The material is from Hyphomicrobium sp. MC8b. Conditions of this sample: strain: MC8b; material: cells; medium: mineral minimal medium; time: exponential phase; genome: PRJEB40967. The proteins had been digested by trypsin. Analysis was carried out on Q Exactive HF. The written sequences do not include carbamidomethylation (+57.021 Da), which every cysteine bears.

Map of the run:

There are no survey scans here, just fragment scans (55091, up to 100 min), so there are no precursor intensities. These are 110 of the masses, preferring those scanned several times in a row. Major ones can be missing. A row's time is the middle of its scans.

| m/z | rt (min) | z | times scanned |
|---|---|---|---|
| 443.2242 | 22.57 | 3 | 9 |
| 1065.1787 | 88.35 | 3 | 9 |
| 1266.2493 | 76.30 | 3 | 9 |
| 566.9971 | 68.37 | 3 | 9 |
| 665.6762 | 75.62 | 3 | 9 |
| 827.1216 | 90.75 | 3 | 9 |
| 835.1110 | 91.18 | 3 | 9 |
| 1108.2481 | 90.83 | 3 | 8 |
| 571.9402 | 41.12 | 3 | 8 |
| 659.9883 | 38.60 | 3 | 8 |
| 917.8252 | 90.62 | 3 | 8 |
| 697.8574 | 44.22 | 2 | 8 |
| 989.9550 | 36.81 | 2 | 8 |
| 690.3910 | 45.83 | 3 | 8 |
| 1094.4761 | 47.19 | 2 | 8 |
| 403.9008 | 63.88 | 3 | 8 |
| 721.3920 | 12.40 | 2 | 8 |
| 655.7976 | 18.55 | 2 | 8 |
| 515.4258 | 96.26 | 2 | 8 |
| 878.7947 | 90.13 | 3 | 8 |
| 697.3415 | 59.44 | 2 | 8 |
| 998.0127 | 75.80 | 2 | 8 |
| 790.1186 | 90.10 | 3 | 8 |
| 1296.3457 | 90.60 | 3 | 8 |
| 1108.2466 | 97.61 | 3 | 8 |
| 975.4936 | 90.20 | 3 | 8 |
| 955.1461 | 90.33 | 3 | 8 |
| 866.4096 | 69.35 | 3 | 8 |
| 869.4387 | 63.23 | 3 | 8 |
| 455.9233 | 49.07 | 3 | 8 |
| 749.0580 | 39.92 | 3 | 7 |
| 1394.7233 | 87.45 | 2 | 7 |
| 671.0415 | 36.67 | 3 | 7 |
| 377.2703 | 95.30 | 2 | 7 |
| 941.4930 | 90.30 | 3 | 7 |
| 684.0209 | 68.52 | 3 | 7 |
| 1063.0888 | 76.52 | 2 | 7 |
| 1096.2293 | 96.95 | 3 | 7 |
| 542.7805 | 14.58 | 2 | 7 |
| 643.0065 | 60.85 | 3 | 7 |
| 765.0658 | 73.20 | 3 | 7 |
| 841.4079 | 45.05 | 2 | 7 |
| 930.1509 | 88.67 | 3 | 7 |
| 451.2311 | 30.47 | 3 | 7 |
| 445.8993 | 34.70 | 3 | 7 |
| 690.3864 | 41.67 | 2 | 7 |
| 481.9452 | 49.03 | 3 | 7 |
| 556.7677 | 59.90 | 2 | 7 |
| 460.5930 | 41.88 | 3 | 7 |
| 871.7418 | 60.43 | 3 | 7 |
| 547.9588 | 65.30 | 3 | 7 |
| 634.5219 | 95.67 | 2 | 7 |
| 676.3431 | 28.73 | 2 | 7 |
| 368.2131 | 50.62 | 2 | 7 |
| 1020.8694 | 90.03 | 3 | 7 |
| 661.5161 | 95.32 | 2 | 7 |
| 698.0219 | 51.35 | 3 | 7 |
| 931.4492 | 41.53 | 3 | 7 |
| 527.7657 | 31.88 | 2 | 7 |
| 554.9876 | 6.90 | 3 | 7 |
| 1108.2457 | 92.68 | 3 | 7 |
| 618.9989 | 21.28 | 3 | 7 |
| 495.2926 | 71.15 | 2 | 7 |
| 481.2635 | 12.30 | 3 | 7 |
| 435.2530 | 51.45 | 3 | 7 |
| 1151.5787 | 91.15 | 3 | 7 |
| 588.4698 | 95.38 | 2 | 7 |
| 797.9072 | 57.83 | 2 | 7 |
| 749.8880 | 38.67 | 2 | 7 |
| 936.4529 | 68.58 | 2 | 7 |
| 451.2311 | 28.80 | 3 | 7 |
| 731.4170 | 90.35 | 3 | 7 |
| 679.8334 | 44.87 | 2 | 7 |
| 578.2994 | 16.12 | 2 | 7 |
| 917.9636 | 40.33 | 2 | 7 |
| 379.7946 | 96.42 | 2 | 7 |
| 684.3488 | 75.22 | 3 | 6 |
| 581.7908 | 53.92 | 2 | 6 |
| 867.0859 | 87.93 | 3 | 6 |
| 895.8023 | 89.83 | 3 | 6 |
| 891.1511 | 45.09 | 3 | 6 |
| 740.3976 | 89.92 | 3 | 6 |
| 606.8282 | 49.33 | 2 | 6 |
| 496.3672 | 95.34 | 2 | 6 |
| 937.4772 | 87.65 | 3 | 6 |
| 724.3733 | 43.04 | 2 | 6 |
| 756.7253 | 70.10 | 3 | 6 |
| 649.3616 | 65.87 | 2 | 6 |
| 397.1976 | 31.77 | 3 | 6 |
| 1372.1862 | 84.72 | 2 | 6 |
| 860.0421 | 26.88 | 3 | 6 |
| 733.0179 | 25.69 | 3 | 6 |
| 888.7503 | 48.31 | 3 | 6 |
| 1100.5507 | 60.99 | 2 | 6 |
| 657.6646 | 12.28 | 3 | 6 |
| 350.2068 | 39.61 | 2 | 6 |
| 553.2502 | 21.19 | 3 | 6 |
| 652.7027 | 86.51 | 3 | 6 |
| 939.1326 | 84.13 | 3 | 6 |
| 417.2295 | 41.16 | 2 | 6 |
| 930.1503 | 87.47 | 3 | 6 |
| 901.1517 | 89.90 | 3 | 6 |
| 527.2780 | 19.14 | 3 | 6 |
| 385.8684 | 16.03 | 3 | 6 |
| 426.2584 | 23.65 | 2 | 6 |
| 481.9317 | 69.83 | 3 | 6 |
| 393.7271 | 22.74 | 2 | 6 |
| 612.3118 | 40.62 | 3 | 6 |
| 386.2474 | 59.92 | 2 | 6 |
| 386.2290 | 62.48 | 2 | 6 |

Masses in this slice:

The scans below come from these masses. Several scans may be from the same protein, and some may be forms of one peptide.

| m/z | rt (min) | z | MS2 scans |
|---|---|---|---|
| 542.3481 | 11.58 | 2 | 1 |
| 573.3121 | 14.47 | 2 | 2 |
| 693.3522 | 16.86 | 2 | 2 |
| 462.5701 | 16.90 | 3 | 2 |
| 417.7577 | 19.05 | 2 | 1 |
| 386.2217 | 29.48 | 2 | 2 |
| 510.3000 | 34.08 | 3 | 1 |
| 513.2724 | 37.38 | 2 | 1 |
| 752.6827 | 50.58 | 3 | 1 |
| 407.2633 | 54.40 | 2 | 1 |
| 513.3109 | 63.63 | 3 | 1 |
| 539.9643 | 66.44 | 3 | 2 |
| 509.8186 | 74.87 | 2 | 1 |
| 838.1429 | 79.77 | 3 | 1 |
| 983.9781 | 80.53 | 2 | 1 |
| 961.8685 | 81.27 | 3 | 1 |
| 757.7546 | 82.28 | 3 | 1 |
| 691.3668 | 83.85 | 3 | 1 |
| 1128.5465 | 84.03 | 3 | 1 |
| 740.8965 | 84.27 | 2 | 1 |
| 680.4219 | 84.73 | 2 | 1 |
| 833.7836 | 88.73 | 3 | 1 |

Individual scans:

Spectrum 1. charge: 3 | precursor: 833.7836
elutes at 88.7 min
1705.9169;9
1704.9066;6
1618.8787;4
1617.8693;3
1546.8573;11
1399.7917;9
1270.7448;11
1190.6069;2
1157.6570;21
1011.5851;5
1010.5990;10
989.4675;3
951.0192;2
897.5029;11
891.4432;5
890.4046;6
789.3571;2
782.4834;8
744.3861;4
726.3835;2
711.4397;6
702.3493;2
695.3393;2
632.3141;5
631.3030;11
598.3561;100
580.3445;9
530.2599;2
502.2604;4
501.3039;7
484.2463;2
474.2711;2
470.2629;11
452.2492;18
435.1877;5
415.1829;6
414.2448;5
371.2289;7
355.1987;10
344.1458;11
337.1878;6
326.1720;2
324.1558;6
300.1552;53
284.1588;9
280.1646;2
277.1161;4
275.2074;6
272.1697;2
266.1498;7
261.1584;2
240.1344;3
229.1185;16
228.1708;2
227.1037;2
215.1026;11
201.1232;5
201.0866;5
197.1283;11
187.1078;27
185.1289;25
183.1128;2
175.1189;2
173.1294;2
Peptide call: ALDVEAPVSAFEIFLDALPPEKK (98%)
From: Phenylalanine--tRNA ligase beta subunit (pheT, A0A1I7MU44, Hyphomicrobium facile)
Fragment ions:
275.2074,y(2)
501.3039,y(4)
598.3561,y(5)
711.4397,y(6)
782.4834,y(7)
897.5029,y(8)
1010.5990,y(9)
1157.6570,y(10)
1270.7448,y(11)
1399.7917,y(12)
1546.8573,y(13)
1617.8693,y(14)
1704.9066,y(15)
951.0192,y(17)(2+)
185.1289,b(2)
300.1552,b(3)
580.3445,y(5)-18
187.1078,internal VS
197.1283,internal PV
201.0866,internal EA
201.1232,internal LD-28
215.1026,internal DV
227.1037,internal PE
229.1185,internal LD
261.1584,internal IF
266.1498,internal PVS-18
277.1161,internal FE
284.1588,internal PVS
324.1558,internal PPE
337.1878,internal PEK-18
344.1458,internal DVE
355.1987,internal PEK
415.1829,internal DVEA
435.1877,internal SAFE
452.2492,internal PPEK
1618.8787,y(14)+i
1705.9169,y(15)+i

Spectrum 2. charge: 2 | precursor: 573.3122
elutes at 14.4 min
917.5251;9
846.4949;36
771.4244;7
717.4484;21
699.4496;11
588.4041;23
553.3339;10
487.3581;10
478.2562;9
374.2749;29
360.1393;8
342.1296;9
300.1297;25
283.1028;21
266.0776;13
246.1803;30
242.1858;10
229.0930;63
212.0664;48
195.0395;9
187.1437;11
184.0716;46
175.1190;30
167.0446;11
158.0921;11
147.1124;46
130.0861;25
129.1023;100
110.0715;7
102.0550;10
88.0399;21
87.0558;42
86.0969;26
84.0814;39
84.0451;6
Peptide call: NNAEETVK(+14.02)VK (40%) / NNAEE(+14.02)TVKVK (20%)
Positional isomers that this scan does not fully resolve.
From: Probable periplasmic serine endoprotease DegP-like (SAMN04488557_4199, A0A1I7NWZ0, Hyphomicrobium facile), if the peptide is right
Fragment ions, taking the likeliest candidate:
147.1124,y(1)
246.1803,y(2)
487.3581,y(4)
588.4041,y(5)
717.4484,y(6)
846.4949,y(7)
917.5251,y(8)
229.0930,b(2)
300.1297,b(3)
129.1023,y(1)-18
130.0861,y(1)-17
212.0664,b(2)-17
283.1028,b(3)-17
87.0558,a(1)
242.1858,internal VK(+14.02)
342.1296,internal EET-18
360.1393,internal EET
84.0451,imm(E-18)
84.0814,imm(K-17)
102.0550,imm(E)

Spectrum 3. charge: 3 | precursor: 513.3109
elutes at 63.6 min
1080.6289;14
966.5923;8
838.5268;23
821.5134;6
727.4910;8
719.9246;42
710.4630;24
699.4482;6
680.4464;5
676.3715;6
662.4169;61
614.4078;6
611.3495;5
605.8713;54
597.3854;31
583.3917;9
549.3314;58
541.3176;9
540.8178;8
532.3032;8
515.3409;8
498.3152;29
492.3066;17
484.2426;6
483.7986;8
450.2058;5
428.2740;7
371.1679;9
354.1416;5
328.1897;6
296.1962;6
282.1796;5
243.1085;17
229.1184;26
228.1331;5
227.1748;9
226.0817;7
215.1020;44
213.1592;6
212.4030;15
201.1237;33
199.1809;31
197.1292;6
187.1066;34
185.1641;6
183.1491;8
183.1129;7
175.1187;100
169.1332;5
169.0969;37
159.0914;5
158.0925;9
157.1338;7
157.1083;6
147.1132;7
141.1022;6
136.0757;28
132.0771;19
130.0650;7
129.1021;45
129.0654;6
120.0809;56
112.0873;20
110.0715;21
Peptide call: VDLLNQQLVALRR (99%)
From: Chemotaxis protein MotB (SAMN04488557_0840, A0A1I7MZD3, Hyphomicrobium facile)
Fragment ions:
175.1187,y(1)
515.3409,y(4)
614.4078,y(5)
727.4910,y(6)
428.2740,y(7)(2+)
492.3066,y(8)(2+)
549.3314,y(9)(2+)
605.8713,y(10)(2+)
662.4169,y(11)(2+)
719.9246,y(12)(2+)
215.1020,b(2)
328.1897,b(3)
157.1083,y(1)-18
158.0925,y(1)-17
498.3152,y(4)-17
597.3854,y(5)-17
710.4630,y(6)-17
838.5268,y(7)-17
966.5923,y(8)-17
483.7986,y(8)-17(2+)
1080.6289,y(9)-17
540.8178,y(9)-17(2+)
187.1066,a(2)
185.1641,internal LV-28
199.1809,internal LL-28
201.1237,internal DL-28
213.1592,internal LV
227.1748,internal LL
228.1331,internal LN
229.1184,internal DL
243.1085,internal NQ
371.1679,internal NQQ
112.0873,imm(R-17)
541.3176,y(9)-17(2+)+i

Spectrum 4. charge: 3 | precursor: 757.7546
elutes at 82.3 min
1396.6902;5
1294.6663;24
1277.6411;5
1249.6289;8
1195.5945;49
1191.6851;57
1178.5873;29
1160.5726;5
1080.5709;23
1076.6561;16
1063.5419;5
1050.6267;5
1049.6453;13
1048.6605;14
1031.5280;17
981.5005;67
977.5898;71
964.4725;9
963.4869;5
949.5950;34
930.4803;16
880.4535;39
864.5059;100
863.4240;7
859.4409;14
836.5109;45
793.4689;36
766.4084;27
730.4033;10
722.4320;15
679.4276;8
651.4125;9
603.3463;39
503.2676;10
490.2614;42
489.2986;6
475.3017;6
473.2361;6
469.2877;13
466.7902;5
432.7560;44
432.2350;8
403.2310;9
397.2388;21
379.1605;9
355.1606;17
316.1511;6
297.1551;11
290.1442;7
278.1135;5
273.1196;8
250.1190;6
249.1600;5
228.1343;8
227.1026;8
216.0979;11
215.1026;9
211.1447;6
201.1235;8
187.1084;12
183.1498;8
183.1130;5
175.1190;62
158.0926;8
Peptide call: AAGLRPINALVDVTNYISLDR (99%)
From: Phenylalanine--tRNA ligase beta subunit (pheT, A0A1I7MU44, Hyphomicrobium facile)
Fragment ions:
175.1190,y(1)
290.1442,y(2)
403.2310,y(3)
490.2614,y(4)
603.3463,y(5)
766.4084,y(6)
880.4535,y(7)
981.5005,y(8)
1080.5709,y(9)
1195.5945,y(10)
1294.6663,y(11)
469.2877,b(5)
679.4276,b(7)
793.4689,b(8)
397.2388,b(8)(2+)
864.5059,b(9)
432.7560,b(9)(2+)
977.5898,b(10)
489.2986,b(10)(2+)
1076.6561,b(11)
1191.6851,b(12)
158.0926,y(1)-17
273.1196,y(2)-17
473.2361,y(4)-17
863.4240,y(7)-17
963.4869,y(8)-18
964.4725,y(8)-17
1063.5419,y(9)-17
1277.6411,y(11)-17
836.5109,a(9)
949.5950,a(10)
1048.6605,a(11)
183.1130,internal VT-18
183.1498,internal PI-28
187.1084,internal VD-28
201.1235,internal VT
211.1447,internal PI
215.1026,internal VD
216.0979,internal TN
228.1343,internal IN
250.1190,internal NY-28
278.1135,internal NY
316.1511,internal DVT
379.1605,internal TNY

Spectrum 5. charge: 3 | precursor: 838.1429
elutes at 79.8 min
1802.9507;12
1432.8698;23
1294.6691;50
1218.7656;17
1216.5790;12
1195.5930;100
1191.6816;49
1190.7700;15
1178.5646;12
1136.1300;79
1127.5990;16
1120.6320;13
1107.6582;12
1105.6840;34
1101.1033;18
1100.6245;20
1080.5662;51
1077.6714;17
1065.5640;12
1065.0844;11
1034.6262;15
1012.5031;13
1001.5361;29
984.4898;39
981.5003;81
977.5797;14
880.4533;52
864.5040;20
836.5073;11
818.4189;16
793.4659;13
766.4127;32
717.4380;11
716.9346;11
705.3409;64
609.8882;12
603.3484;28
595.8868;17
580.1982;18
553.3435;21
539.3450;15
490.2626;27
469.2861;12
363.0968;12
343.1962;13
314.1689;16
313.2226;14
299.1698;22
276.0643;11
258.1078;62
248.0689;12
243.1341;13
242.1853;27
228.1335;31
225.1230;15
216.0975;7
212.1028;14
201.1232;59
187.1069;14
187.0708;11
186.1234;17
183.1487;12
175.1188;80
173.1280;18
Compared with scan 4, this peptide measures about 241.16 Da heavier. Recurring here: that scan's y(4), y(5), y(6), y(7), y(8), y(9), y(10) and y(11). Moved by the same mass, divided by the ion's charge: that scan's b(9) to 1105.6840 (b(11) here), b(9)(2+) to 553.3435 (b(11)(2+) here), b(10) to 1218.7656 (b(12) here), b(10)(2+) to 609.8882 (b(12)(2+) here), b(12) to 1432.8698 (b(14) here).
Peptide call: LKAAGLRPINALVDVTNYISLDR (99%)
From: Phenylalanine--tRNA ligase beta subunit (pheT, A0A1I7MU44, Hyphomicrobium facile)
Fragment ions:
175.1188,y(1)
490.2626,y(4)
603.3484,y(5)
766.4127,y(6)
880.4533,y(7)
981.5003,y(8)
1080.5662,y(9)
1195.5930,y(10)
1294.6691,y(11)
1802.9507,y(16)
1065.0844,y(19)(2+)
1100.6245,y(20)(2+)
1136.1300,y(21)(2+)
242.1853,b(2)
313.2226,b(3)
1105.6840,b(11)
553.3435,b(11)(2+)
1218.7656,b(12)
609.8882,b(12)(2+)
1432.8698,b(14)
716.9346,b(14)(2+)
1178.5646,y(10)-17
1127.5990,y(21)-17(2+)
1190.7700,a(12)
173.1280,internal VT-28
201.1232,internal VT
216.0975,internal TN
228.1335,internal IN
299.1698,internal INA
314.1689,internal VDV
717.4380,b(14)(2+)+i

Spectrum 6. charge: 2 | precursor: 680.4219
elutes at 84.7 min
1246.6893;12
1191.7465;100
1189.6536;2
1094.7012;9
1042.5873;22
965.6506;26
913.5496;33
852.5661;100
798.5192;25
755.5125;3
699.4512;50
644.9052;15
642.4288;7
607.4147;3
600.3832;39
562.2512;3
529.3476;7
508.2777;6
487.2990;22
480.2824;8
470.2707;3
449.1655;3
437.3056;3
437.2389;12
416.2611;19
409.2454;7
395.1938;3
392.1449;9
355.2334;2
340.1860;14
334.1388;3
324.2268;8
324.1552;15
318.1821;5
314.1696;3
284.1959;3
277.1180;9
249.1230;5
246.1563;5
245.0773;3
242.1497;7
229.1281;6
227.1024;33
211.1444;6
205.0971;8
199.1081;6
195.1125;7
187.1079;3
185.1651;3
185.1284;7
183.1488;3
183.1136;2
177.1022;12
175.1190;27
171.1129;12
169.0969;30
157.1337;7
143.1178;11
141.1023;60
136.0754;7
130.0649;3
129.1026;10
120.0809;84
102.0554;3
Peptide call: APPELPLLLGIAR (99%)
From: Soluble lytic murein transglycosylase (SAMN04488557_1038, A0A1I7N1S0, Hyphomicrobium facile)
Fragment ions:
175.1190,y(1)
246.1563,y(2)
416.2611,y(4)
529.3476,y(5)
642.4288,y(6)
755.5125,y(7)
852.5661,y(8)
965.6506,y(9)
1094.7012,y(10)
1191.7465,y(11)
644.9052,y(12)(2+)
169.0969,b(2)
395.1938,b(4)
508.2777,b(5)
229.1281,y(2)-17
141.1023,a(2)
480.2824,a(5)
143.1178,internal LG-28
157.1337,internal IA-28
171.1129,internal LG
183.1488,internal LP-28
185.1284,internal IA
195.1125,internal PP
199.1081,internal PE-28
211.1444,internal LP
227.1024,internal PE
242.1497,internal GIA
284.1959,internal LLG
324.1552,internal PPE
324.2268,internal LPL
340.1860,internal PEL
355.2334,internal LGIA
437.2389,internal PPEL
607.4147,internal PLLLGI
102.0554,imm(E)

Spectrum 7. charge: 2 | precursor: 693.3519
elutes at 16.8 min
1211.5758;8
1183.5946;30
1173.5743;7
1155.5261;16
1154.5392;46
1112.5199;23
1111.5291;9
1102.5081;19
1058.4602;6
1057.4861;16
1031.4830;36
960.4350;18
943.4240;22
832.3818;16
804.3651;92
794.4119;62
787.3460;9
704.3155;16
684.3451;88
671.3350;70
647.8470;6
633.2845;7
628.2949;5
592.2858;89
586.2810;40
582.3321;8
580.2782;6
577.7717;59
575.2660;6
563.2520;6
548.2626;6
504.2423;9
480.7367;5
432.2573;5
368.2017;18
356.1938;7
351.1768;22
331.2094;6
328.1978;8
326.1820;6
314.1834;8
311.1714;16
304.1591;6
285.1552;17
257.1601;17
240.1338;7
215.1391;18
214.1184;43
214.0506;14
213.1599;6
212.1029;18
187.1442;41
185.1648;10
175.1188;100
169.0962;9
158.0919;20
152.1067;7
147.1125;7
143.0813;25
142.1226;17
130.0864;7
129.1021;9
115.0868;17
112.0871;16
Peptide call: LTPNRPDCTGVR (99%)
From: Phenylalanine--tRNA ligase beta subunit (pheT, A0A1I7MU44, Hyphomicrobium facile)
Fragment ions:
175.1188,y(1)
331.2094,y(3)
432.2573,y(4)
592.2858,y(5)
804.3651,y(7)
480.7367,y(8)(2+)
586.2810,y(10)(2+)
215.1391,b(2)
582.3321,b(5)
794.4119,b(7)
1112.5199,b(10)
1211.5758,b(11)
158.0919,y(1)-17
257.1601,y(2)-17
314.1834,y(3)-17
575.2660,y(5)-17
787.3460,y(7)-17
943.4240,y(8)-17
1057.4861,y(9)-17
1154.5392,y(10)-17
577.7717,y(10)-17(2+)
628.2949,y(11)-17(2+)
187.1442,a(2)
684.3451,precursor-18(2+)
212.1029,internal PN
368.2017,internal PNR
580.2782,internal PNRPD
112.0871,imm(R-17)

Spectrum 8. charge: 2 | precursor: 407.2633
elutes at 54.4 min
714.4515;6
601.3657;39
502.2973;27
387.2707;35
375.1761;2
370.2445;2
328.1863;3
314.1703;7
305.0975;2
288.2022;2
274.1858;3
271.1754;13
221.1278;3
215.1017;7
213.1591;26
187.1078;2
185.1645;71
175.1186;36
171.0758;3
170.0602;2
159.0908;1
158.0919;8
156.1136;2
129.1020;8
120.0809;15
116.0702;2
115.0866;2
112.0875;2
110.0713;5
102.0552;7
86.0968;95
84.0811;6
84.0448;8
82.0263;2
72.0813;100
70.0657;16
Peptide call: VDVLVIR (90%)
From: Membrane associated serine protease, rhomboid family (SAMN04488557_3640, A0A1I7NUA8, Hyphomicrobium facile)
Fragment ions:
175.1186,y(1)
288.2022,y(2)
387.2707,y(3)
714.4515,y(6)
215.1017,b(2)
314.1703,b(3)
158.0919,y(1)-17
271.1754,y(2)-17
370.2445,y(3)-17
187.1078,a(2)
185.1645,internal VL-28
213.1591,internal VL
328.1863,internal DVL
72.0813,imm(V)
86.0968,imm(L/I)
112.0875,imm(R-17)

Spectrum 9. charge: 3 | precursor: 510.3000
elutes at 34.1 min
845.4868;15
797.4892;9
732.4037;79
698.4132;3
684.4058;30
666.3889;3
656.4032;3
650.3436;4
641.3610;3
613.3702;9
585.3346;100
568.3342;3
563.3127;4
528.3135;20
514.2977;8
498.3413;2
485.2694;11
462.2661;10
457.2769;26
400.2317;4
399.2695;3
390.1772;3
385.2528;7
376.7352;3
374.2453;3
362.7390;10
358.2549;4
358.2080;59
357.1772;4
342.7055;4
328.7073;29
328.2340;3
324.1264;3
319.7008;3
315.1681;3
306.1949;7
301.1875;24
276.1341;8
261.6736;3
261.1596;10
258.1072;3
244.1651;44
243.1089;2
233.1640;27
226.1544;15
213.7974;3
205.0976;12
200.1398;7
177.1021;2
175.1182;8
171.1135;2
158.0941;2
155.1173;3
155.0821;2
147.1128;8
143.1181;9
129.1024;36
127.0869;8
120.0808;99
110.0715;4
Peptide call: none found

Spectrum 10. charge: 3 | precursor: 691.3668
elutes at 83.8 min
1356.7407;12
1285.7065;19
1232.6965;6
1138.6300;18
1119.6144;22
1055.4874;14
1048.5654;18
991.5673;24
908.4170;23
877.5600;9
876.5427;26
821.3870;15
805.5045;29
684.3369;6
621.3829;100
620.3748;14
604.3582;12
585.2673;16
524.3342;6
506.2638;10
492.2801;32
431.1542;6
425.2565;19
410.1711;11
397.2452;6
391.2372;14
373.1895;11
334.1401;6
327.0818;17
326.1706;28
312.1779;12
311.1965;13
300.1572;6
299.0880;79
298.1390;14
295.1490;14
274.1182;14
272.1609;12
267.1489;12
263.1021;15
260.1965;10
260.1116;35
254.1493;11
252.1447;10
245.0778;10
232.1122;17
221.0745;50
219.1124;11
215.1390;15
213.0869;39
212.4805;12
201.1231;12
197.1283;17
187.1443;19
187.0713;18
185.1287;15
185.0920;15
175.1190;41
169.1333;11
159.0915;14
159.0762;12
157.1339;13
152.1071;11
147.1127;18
Peptide call: LTGEDSLAFFDAIAPVIHR (99%)
From: Methylenetetrahydrofolate--tRNA-(uracil-5-)-methyltransferase TrmFO (trmFO, A0A1I7NEB7, Hyphomicrobium facile)
Fragment ions:
175.1190,y(1)
312.1779,y(2)
524.3342,y(4)
621.3829,y(5)
311.1965,y(5)(2+)
805.5045,y(7)
876.5427,y(8)
991.5673,y(9)
1138.6300,y(10)
1285.7065,y(11)
1356.7407,y(12)
215.1390,b(2)
272.1609,b(3)
295.1490,y(2)-17
604.3582,y(5)-17
197.1283,b(2)-18
254.1493,b(3)-18
187.1443,a(2)
300.1572,internal DAI
334.1401,internal FDA
410.1711,internal FFD

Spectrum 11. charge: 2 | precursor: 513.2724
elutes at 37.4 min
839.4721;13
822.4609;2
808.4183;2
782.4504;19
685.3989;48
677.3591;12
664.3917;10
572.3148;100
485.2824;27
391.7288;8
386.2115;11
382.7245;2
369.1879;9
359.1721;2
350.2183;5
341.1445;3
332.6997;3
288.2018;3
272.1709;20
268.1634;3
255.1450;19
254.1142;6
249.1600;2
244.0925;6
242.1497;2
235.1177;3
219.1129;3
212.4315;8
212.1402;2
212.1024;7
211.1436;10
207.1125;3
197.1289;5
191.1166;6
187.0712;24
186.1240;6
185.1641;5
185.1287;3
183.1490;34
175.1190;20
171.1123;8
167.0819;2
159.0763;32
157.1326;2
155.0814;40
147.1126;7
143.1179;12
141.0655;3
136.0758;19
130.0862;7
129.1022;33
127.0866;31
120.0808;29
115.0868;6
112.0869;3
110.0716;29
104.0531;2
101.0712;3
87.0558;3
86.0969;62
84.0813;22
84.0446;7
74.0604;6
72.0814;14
Peptide call: DAGPLSVNPR (99%)
From: Soluble lytic murein transglycosylase (SAMN04488557_1038, A0A1I7N1S0, Hyphomicrobium facile)
Fragment ions:
175.1190,y(1)
272.1709,y(2)
386.2115,y(3)
485.2824,y(4)
572.3148,y(5)
685.3989,y(6)
782.4504,y(7)
391.7288,y(7)(2+)
839.4721,y(8)
187.0712,b(2)
244.0925,b(3)
341.1445,b(4)
255.1450,y(2)-17
369.1879,y(3)-17
382.7245,y(7)-18(2+)
159.0763,a(2)
127.0866,internal GP-28
155.0814,internal GP
183.1490,internal PL-28
211.1436,internal PL
212.1024,internal NP
268.1634,internal GPL
72.0814,imm(V)
86.0969,imm(L/I)
87.0558,imm(N)
112.0869,imm(R-17)

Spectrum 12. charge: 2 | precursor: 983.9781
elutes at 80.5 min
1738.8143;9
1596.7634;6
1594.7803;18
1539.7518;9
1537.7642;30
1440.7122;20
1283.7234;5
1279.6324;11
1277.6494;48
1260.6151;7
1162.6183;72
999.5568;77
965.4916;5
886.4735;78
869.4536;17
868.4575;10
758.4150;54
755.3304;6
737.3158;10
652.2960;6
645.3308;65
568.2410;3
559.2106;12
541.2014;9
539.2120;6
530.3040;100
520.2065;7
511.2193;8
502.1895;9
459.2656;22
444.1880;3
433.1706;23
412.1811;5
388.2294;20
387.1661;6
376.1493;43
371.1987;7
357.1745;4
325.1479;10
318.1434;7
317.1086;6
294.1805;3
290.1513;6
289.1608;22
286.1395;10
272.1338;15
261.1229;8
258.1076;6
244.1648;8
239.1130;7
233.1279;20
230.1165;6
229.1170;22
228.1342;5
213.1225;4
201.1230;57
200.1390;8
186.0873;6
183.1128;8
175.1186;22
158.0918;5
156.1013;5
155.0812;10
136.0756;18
Peptide call: DIGSGPYDYLQIDAAVNR (99%)
From: Probable periplasmic serine endoprotease DegP-like (SAMN04488557_4199, A0A1I7NWZ0, Hyphomicrobium facile)
Fragment ions:
175.1186,y(1)
289.1608,y(2)
388.2294,y(3)
459.2656,y(4)
530.3040,y(5)
645.3308,y(6)
758.4150,y(7)
886.4735,y(8)
999.5568,y(9)
1162.6183,y(10)
1277.6494,y(11)
1440.7122,y(12)
1537.7642,y(13)
1594.7803,y(14)
229.1170,b(2)
286.1395,b(3)
158.0918,y(1)-17
272.1338,y(2)-17
868.4575,y(8)-18
869.4536,y(8)-17
1260.6151,y(11)-17
412.1811,b(5)-18
201.1230,a(2)
155.0812,internal GP
233.1279,internal PY-28
258.1076,internal DAA
261.1229,internal PY
318.1434,internal GPY
357.1745,internal QID
376.1493,internal PYD
433.1706,internal GPYD
539.2120,internal PYDY
652.2960,internal PYDYL
136.0756,imm(Y)

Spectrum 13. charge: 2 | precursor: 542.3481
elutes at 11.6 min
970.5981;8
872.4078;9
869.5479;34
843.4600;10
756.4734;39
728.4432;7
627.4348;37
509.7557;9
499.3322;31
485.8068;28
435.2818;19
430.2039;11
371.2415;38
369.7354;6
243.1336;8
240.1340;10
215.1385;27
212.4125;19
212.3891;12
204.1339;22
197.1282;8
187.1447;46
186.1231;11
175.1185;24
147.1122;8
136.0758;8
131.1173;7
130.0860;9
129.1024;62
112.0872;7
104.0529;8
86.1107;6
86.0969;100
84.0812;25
Peptide call: ITLEKKPVR (99%)
From: Phenylalanine--tRNA ligase beta subunit (pheT, A0A1I7MU44, Hyphomicrobium facile)
Fragment ions:
175.1185,y(1)
371.2415,y(3)
499.3322,y(4)
627.4348,y(5)
756.4734,y(6)
869.5479,y(7)
435.2818,y(7)(2+)
970.5981,y(8)
485.8068,y(8)(2+)
215.1385,b(2)
369.7354,y(6)-18(2+)
197.1282,b(2)-18
187.1447,a(2)
243.1336,internal LE
84.0812,imm(K-17)
86.0969,imm(L/I)
112.0872,imm(R-17)

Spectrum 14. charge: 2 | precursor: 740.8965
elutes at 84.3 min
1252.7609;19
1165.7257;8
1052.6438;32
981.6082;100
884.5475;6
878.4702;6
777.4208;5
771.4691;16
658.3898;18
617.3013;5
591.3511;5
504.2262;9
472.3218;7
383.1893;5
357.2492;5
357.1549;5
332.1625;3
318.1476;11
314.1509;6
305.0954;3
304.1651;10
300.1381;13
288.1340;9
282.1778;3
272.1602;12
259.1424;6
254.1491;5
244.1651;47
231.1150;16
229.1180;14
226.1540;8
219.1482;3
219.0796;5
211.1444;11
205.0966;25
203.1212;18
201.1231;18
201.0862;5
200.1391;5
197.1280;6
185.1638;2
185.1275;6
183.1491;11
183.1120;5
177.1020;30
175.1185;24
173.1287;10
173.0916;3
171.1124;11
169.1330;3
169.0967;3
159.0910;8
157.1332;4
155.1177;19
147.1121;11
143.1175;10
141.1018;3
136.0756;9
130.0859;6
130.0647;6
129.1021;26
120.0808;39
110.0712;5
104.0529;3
Peptide call: GFVEAVTWSFIPK (99%)
From: Phenylalanine--tRNA ligase beta subunit (pheT, A0A1I7MU44, Hyphomicrobium facile)
Fragment ions:
147.1121,y(1)
244.1651,y(2)
357.2492,y(3)
591.3511,y(5)
777.4208,y(6)
878.4702,y(7)
205.0966,b(2)
304.1651,b(3)
129.1021,y(1)-18
130.0859,y(1)-17
226.1540,y(2)-18
177.1020,a(2)
254.1491,internal AVT-18
272.1602,internal AVT
120.0808,imm(F)
159.0910,imm(W)

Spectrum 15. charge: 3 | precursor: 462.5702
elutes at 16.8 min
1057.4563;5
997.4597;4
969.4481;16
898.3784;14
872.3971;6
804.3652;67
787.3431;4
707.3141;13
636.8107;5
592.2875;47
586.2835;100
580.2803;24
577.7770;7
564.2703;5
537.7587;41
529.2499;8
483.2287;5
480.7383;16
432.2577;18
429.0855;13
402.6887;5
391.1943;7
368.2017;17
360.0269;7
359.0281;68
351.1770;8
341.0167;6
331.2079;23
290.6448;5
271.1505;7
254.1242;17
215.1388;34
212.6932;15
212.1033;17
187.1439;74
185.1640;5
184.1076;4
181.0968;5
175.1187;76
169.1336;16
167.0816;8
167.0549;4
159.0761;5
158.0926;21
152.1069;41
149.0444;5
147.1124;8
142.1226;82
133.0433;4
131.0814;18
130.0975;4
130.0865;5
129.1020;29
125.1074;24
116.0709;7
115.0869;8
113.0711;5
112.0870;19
Same neutral mass as scan 7, at another charge and at about the same time. The peaks in common include that scan's b(2), y(1), y(3), y(4), y(5), y(7), y(8)(2+) and y(10)(2+).
Peptide call: LTPNRPDCTGVR (99%)
From: Phenylalanine--tRNA ligase beta subunit (pheT, A0A1I7MU44, Hyphomicrobium facile)
Fragment ions:
175.1187,y(1)
331.2079,y(3)
432.2577,y(4)
592.2875,y(5)
707.3141,y(6)
804.3652,y(7)
402.6887,y(7)(2+)
480.7383,y(8)(2+)
537.7587,y(9)(2+)
586.2835,y(10)(2+)
391.1943,y(10)(3+)
636.8107,y(11)(2+)
215.1388,b(2)
158.0926,y(1)-17
787.3431,y(7)-17
529.2499,y(9)-17(2+)
577.7770,y(10)-17(2+)
187.1439,a(2)
131.0814,internal TG-28
159.0761,internal TG
184.1076,internal PN-28
212.1033,internal PN
271.1505,internal NR
368.2017,internal PNR
483.2287,internal NRPD
580.2803,internal PNRPD
112.0870,imm(R-17)
133.0433,imm(C(cam))

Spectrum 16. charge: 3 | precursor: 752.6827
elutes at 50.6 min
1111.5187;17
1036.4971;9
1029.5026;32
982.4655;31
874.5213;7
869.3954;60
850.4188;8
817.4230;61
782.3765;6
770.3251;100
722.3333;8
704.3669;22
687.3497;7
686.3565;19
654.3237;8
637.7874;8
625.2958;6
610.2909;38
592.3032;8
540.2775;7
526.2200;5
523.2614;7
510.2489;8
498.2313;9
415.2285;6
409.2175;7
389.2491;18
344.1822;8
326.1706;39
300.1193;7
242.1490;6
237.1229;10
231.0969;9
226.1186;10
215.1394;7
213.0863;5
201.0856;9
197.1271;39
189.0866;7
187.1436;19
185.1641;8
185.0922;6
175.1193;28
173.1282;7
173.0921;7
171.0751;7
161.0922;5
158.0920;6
Peptide call: STEAHKTDGFAELVCSNSFR (99%)
From: Methylenetetrahydrofolate--tRNA-(uracil-5-)-methyltransferase TrmFO (trmFO, A0A1I7NEB7, Hyphomicrobium facile)
Fragment ions:
175.1193,y(1)
409.2175,y(3)
523.2614,y(4)
610.2909,y(5)
770.3251,y(6)
869.3954,y(7)
982.4655,y(8)
1111.5187,y(9)
189.0866,b(2)
526.2200,b(5)
654.3237,b(6)
637.7874,b(12)(2+)
158.0920,y(1)-17
171.0751,b(2)-18
300.1193,b(3)-18
161.0922,a(2)
498.2313,a(5)
173.0921,internal EA-28
201.0856,internal EA
213.0863,internal TE-18
231.0969,internal TE

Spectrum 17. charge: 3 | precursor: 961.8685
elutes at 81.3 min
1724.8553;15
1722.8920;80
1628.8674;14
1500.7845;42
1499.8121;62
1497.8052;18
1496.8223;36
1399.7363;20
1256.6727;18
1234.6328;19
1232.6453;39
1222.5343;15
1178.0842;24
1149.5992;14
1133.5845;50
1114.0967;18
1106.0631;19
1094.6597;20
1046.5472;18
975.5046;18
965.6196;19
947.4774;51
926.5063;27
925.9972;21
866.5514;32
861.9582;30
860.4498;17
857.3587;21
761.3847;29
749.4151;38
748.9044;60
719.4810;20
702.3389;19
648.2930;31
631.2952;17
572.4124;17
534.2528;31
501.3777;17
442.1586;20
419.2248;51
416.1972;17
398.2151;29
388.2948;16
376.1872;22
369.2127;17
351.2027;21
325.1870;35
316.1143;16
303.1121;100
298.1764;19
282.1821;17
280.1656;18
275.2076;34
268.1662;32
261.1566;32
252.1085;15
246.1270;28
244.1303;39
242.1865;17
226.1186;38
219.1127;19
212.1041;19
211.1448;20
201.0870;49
Peptide call: none found

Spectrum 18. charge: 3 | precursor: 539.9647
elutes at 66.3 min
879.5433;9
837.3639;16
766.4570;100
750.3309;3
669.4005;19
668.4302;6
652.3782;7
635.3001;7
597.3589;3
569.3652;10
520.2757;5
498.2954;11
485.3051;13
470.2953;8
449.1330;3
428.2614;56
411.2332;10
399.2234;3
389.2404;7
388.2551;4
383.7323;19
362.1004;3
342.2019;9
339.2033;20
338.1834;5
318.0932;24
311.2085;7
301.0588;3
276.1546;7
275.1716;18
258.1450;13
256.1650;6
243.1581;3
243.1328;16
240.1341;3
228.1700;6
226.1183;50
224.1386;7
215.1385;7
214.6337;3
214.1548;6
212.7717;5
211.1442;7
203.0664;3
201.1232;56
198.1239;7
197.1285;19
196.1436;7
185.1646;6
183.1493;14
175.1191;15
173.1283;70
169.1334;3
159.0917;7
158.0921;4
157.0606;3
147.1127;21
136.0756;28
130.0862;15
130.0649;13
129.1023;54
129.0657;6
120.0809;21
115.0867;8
Peptide call: VKIEVVLSDEMLDK (90%)
Fragment ions:
147.1127,y(1)
635.3001,y(5)
750.3309,y(6)
837.3639,y(7)
228.1700,b(2)
470.2953,b(4)
569.3652,b(5)
668.4302,b(6)
129.1023,y(1)-18
130.0862,y(1)-17
211.1442,b(2)-17
Probably mixed in: SILPQIPVGR (2+), giving y(1) 175.1191, b(2) 201.1232, y(4) 428.2614, y(6) 669.4005, y(7) 766.4570, y(8) 879.5433

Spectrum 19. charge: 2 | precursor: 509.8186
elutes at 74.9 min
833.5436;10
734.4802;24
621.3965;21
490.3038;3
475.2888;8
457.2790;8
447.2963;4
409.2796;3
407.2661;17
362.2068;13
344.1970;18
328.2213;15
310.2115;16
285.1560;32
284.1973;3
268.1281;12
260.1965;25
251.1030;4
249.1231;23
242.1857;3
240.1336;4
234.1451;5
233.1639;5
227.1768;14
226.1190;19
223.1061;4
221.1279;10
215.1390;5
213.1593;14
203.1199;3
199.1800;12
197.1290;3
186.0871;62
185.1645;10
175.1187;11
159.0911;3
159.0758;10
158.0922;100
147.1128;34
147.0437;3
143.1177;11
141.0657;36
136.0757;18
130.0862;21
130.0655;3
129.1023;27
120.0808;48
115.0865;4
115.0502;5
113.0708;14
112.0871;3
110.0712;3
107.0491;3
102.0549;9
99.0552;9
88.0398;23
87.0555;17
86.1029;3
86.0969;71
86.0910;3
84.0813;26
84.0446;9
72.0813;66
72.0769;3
Peptide call: not identified

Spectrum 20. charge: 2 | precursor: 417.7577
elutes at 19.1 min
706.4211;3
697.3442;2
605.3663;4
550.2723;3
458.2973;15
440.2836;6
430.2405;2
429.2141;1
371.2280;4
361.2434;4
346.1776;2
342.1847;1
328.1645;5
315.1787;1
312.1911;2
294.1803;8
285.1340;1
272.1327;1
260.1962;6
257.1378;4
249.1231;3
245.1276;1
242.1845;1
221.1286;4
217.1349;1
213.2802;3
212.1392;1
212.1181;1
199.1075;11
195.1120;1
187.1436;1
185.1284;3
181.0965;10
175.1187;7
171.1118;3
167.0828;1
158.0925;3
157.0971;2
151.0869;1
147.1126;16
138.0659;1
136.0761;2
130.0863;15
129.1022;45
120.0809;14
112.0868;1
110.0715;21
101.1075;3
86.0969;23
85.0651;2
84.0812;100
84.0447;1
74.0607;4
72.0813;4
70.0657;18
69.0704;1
Peptide call: KTFPTLK (99%)
From: Probable periplasmic serine endoprotease DegP-like (SAMN04488557_4199, A0A1I7NWZ0, Hyphomicrobium facile)
Fragment ions:
147.1126,y(1)
260.1962,y(2)
361.2434,y(3)
458.2973,y(4)
605.3663,y(5)
706.4211,y(6)
129.1022,y(1)-18
130.0863,y(1)-17
242.1845,y(2)-18
440.2836,y(4)-18
294.1803,y(5)-18(2+)
212.1392,b(2)-18
101.1075,a(1)
312.1911,internal PTL
328.1645,internal TFP-18
346.1776,internal TFP
70.0657,imm(P)
74.0607,imm(T)
84.0812,imm(K-17)
86.0969,imm(L/I)
120.0809,imm(F)

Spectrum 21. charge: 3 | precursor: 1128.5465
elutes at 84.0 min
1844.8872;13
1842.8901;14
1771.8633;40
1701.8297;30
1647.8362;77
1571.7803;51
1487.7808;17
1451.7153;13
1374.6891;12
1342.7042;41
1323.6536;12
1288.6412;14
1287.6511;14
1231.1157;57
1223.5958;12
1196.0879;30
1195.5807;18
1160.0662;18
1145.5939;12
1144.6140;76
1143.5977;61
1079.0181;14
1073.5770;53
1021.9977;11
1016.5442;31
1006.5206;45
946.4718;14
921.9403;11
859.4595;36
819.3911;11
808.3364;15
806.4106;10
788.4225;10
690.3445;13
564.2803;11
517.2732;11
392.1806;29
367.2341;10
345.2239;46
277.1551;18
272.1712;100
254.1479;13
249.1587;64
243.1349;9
Peptide call: unidentified

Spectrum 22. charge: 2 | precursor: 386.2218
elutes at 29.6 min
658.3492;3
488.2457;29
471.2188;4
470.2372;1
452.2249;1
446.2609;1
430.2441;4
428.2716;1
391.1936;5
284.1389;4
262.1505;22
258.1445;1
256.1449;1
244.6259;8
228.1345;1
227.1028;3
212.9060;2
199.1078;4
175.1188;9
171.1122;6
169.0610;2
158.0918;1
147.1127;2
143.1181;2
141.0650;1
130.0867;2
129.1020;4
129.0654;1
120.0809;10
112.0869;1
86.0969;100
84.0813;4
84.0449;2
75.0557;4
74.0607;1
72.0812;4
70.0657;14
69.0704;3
Peptide call: LLGPESR (75%) / LGLPESR (5%)
The peaks leave doubt about the order of one residue pair.
From: Polysaccharide biosynthesis protein (HYPDE_24748, N0AZP6, Hyphomicrobium denitrificans), if the peptide is right
Fragment ions, taking the likeliest candidate:
175.1188,y(1)
262.1505,y(2)
391.1936,y(3)
488.2457,y(4)
244.6259,y(4)(2+)
658.3492,y(6)
158.0918,y(1)-17
470.2372,y(4)-18
471.2188,y(4)-17
143.1181,internal LG-28
171.1122,internal LG
199.1078,internal PE-28
227.1028,internal PE
70.0657,imm(P)
84.0449,imm(E-18)
86.0969,imm(L/I)
112.0869,imm(R-17)

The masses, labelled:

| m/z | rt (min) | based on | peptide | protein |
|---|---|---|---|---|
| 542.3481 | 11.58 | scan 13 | ITLEKKPVR | pheT |
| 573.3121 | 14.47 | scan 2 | NNAEETVK(+14.02)VK (only a guess) | Probable periplasmic serine endoprotease DegP-like (A0A1I7NWZ0), if the peptide is right |
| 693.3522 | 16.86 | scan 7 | LTPNRPDCTGVR | pheT |
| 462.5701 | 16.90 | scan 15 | LTPNRPDCTGVR | pheT |
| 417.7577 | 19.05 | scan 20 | KTFPTLK | Probable periplasmic serine endoprotease DegP-like (A0A1I7NWZ0) |
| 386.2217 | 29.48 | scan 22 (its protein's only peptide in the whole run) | LLGPESR (uncertain) | Polysaccharide biosynthesis protein (N0AZP6), if the peptide is right (rests on one peptide) |
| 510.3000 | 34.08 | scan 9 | no label | - |
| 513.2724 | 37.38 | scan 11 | DAGPLSVNPR | Soluble lytic murein transglycosylase (A0A1I7N1S0) |
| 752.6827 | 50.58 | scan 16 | STEAHKTDGFAELVCSNSFR | trmFO |
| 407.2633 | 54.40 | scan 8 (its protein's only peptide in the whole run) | VDVLVIR | Membrane associated serine protease, rhomboid family (A0A1I7NUA8) (rests on one peptide) |
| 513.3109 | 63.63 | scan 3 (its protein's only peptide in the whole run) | VDLLNQQLVALRR | Chemotaxis protein MotB (A0A1I7MZD3) (rests on one peptide) |
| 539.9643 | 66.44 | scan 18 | VKIEVVLSDEMLDK | - |
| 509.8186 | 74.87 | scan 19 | no label | - |
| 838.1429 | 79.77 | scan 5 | LKAAGLRPINALVDVTNYISLDR | pheT |
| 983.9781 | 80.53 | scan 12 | DIGSGPYDYLQIDAAVNR | Probable periplasmic serine endoprotease DegP-like (A0A1I7NWZ0) |
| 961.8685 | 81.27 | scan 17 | no label | - |
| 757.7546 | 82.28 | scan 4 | AAGLRPINALVDVTNYISLDR | pheT |
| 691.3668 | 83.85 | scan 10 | LTGEDSLAFFDAIAPVIHR | trmFO |
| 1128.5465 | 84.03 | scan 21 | no label | - |
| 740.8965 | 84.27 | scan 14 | GFVEAVTWSFIPK | pheT |
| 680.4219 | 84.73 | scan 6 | APPELPLLLGIAR | Soluble lytic murein transglycosylase (A0A1I7N1S0) |
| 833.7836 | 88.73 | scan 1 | ALDVEAPVSAFEIFLDALPPEKK | pheT |

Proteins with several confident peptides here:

- Scans 1, 4, 5, 7, 13, 14 and 15: 6 peptides of Phenylalanine--tRNA ligase beta subunit (pheT, A0A1I7MU44, Hyphomicrobium facile). These scans cover residues 105-113, 166-177, 246-268, 514-526 and 682-704 of its 810 residues.
- Scans 6 and 11: 2 peptides of Soluble lytic murein transglycosylase (SAMN04488557_1038, A0A1I7N1S0, Hyphomicrobium facile). These scans cover residues 360-369 and 560-572 of its 735 residues.
- Scans 10 and 16: 2 peptides of Methylenetetrahydrofolate--tRNA-(uracil-5-)-methyltransferase TrmFO (trmFO, A0A1I7NEB7, Hyphomicrobium facile). These scans cover residues 42-61 and 157-175 of its 477 residues.
- Scans 12 and 20: 2 peptides of Probable periplasmic serine endoprotease DegP-like (SAMN04488557_4199, A0A1I7NWZ0, Hyphomicrobium facile). These scans cover residues 197-203 and 239-256 of its 531 residues. Scan 2 may belong here too.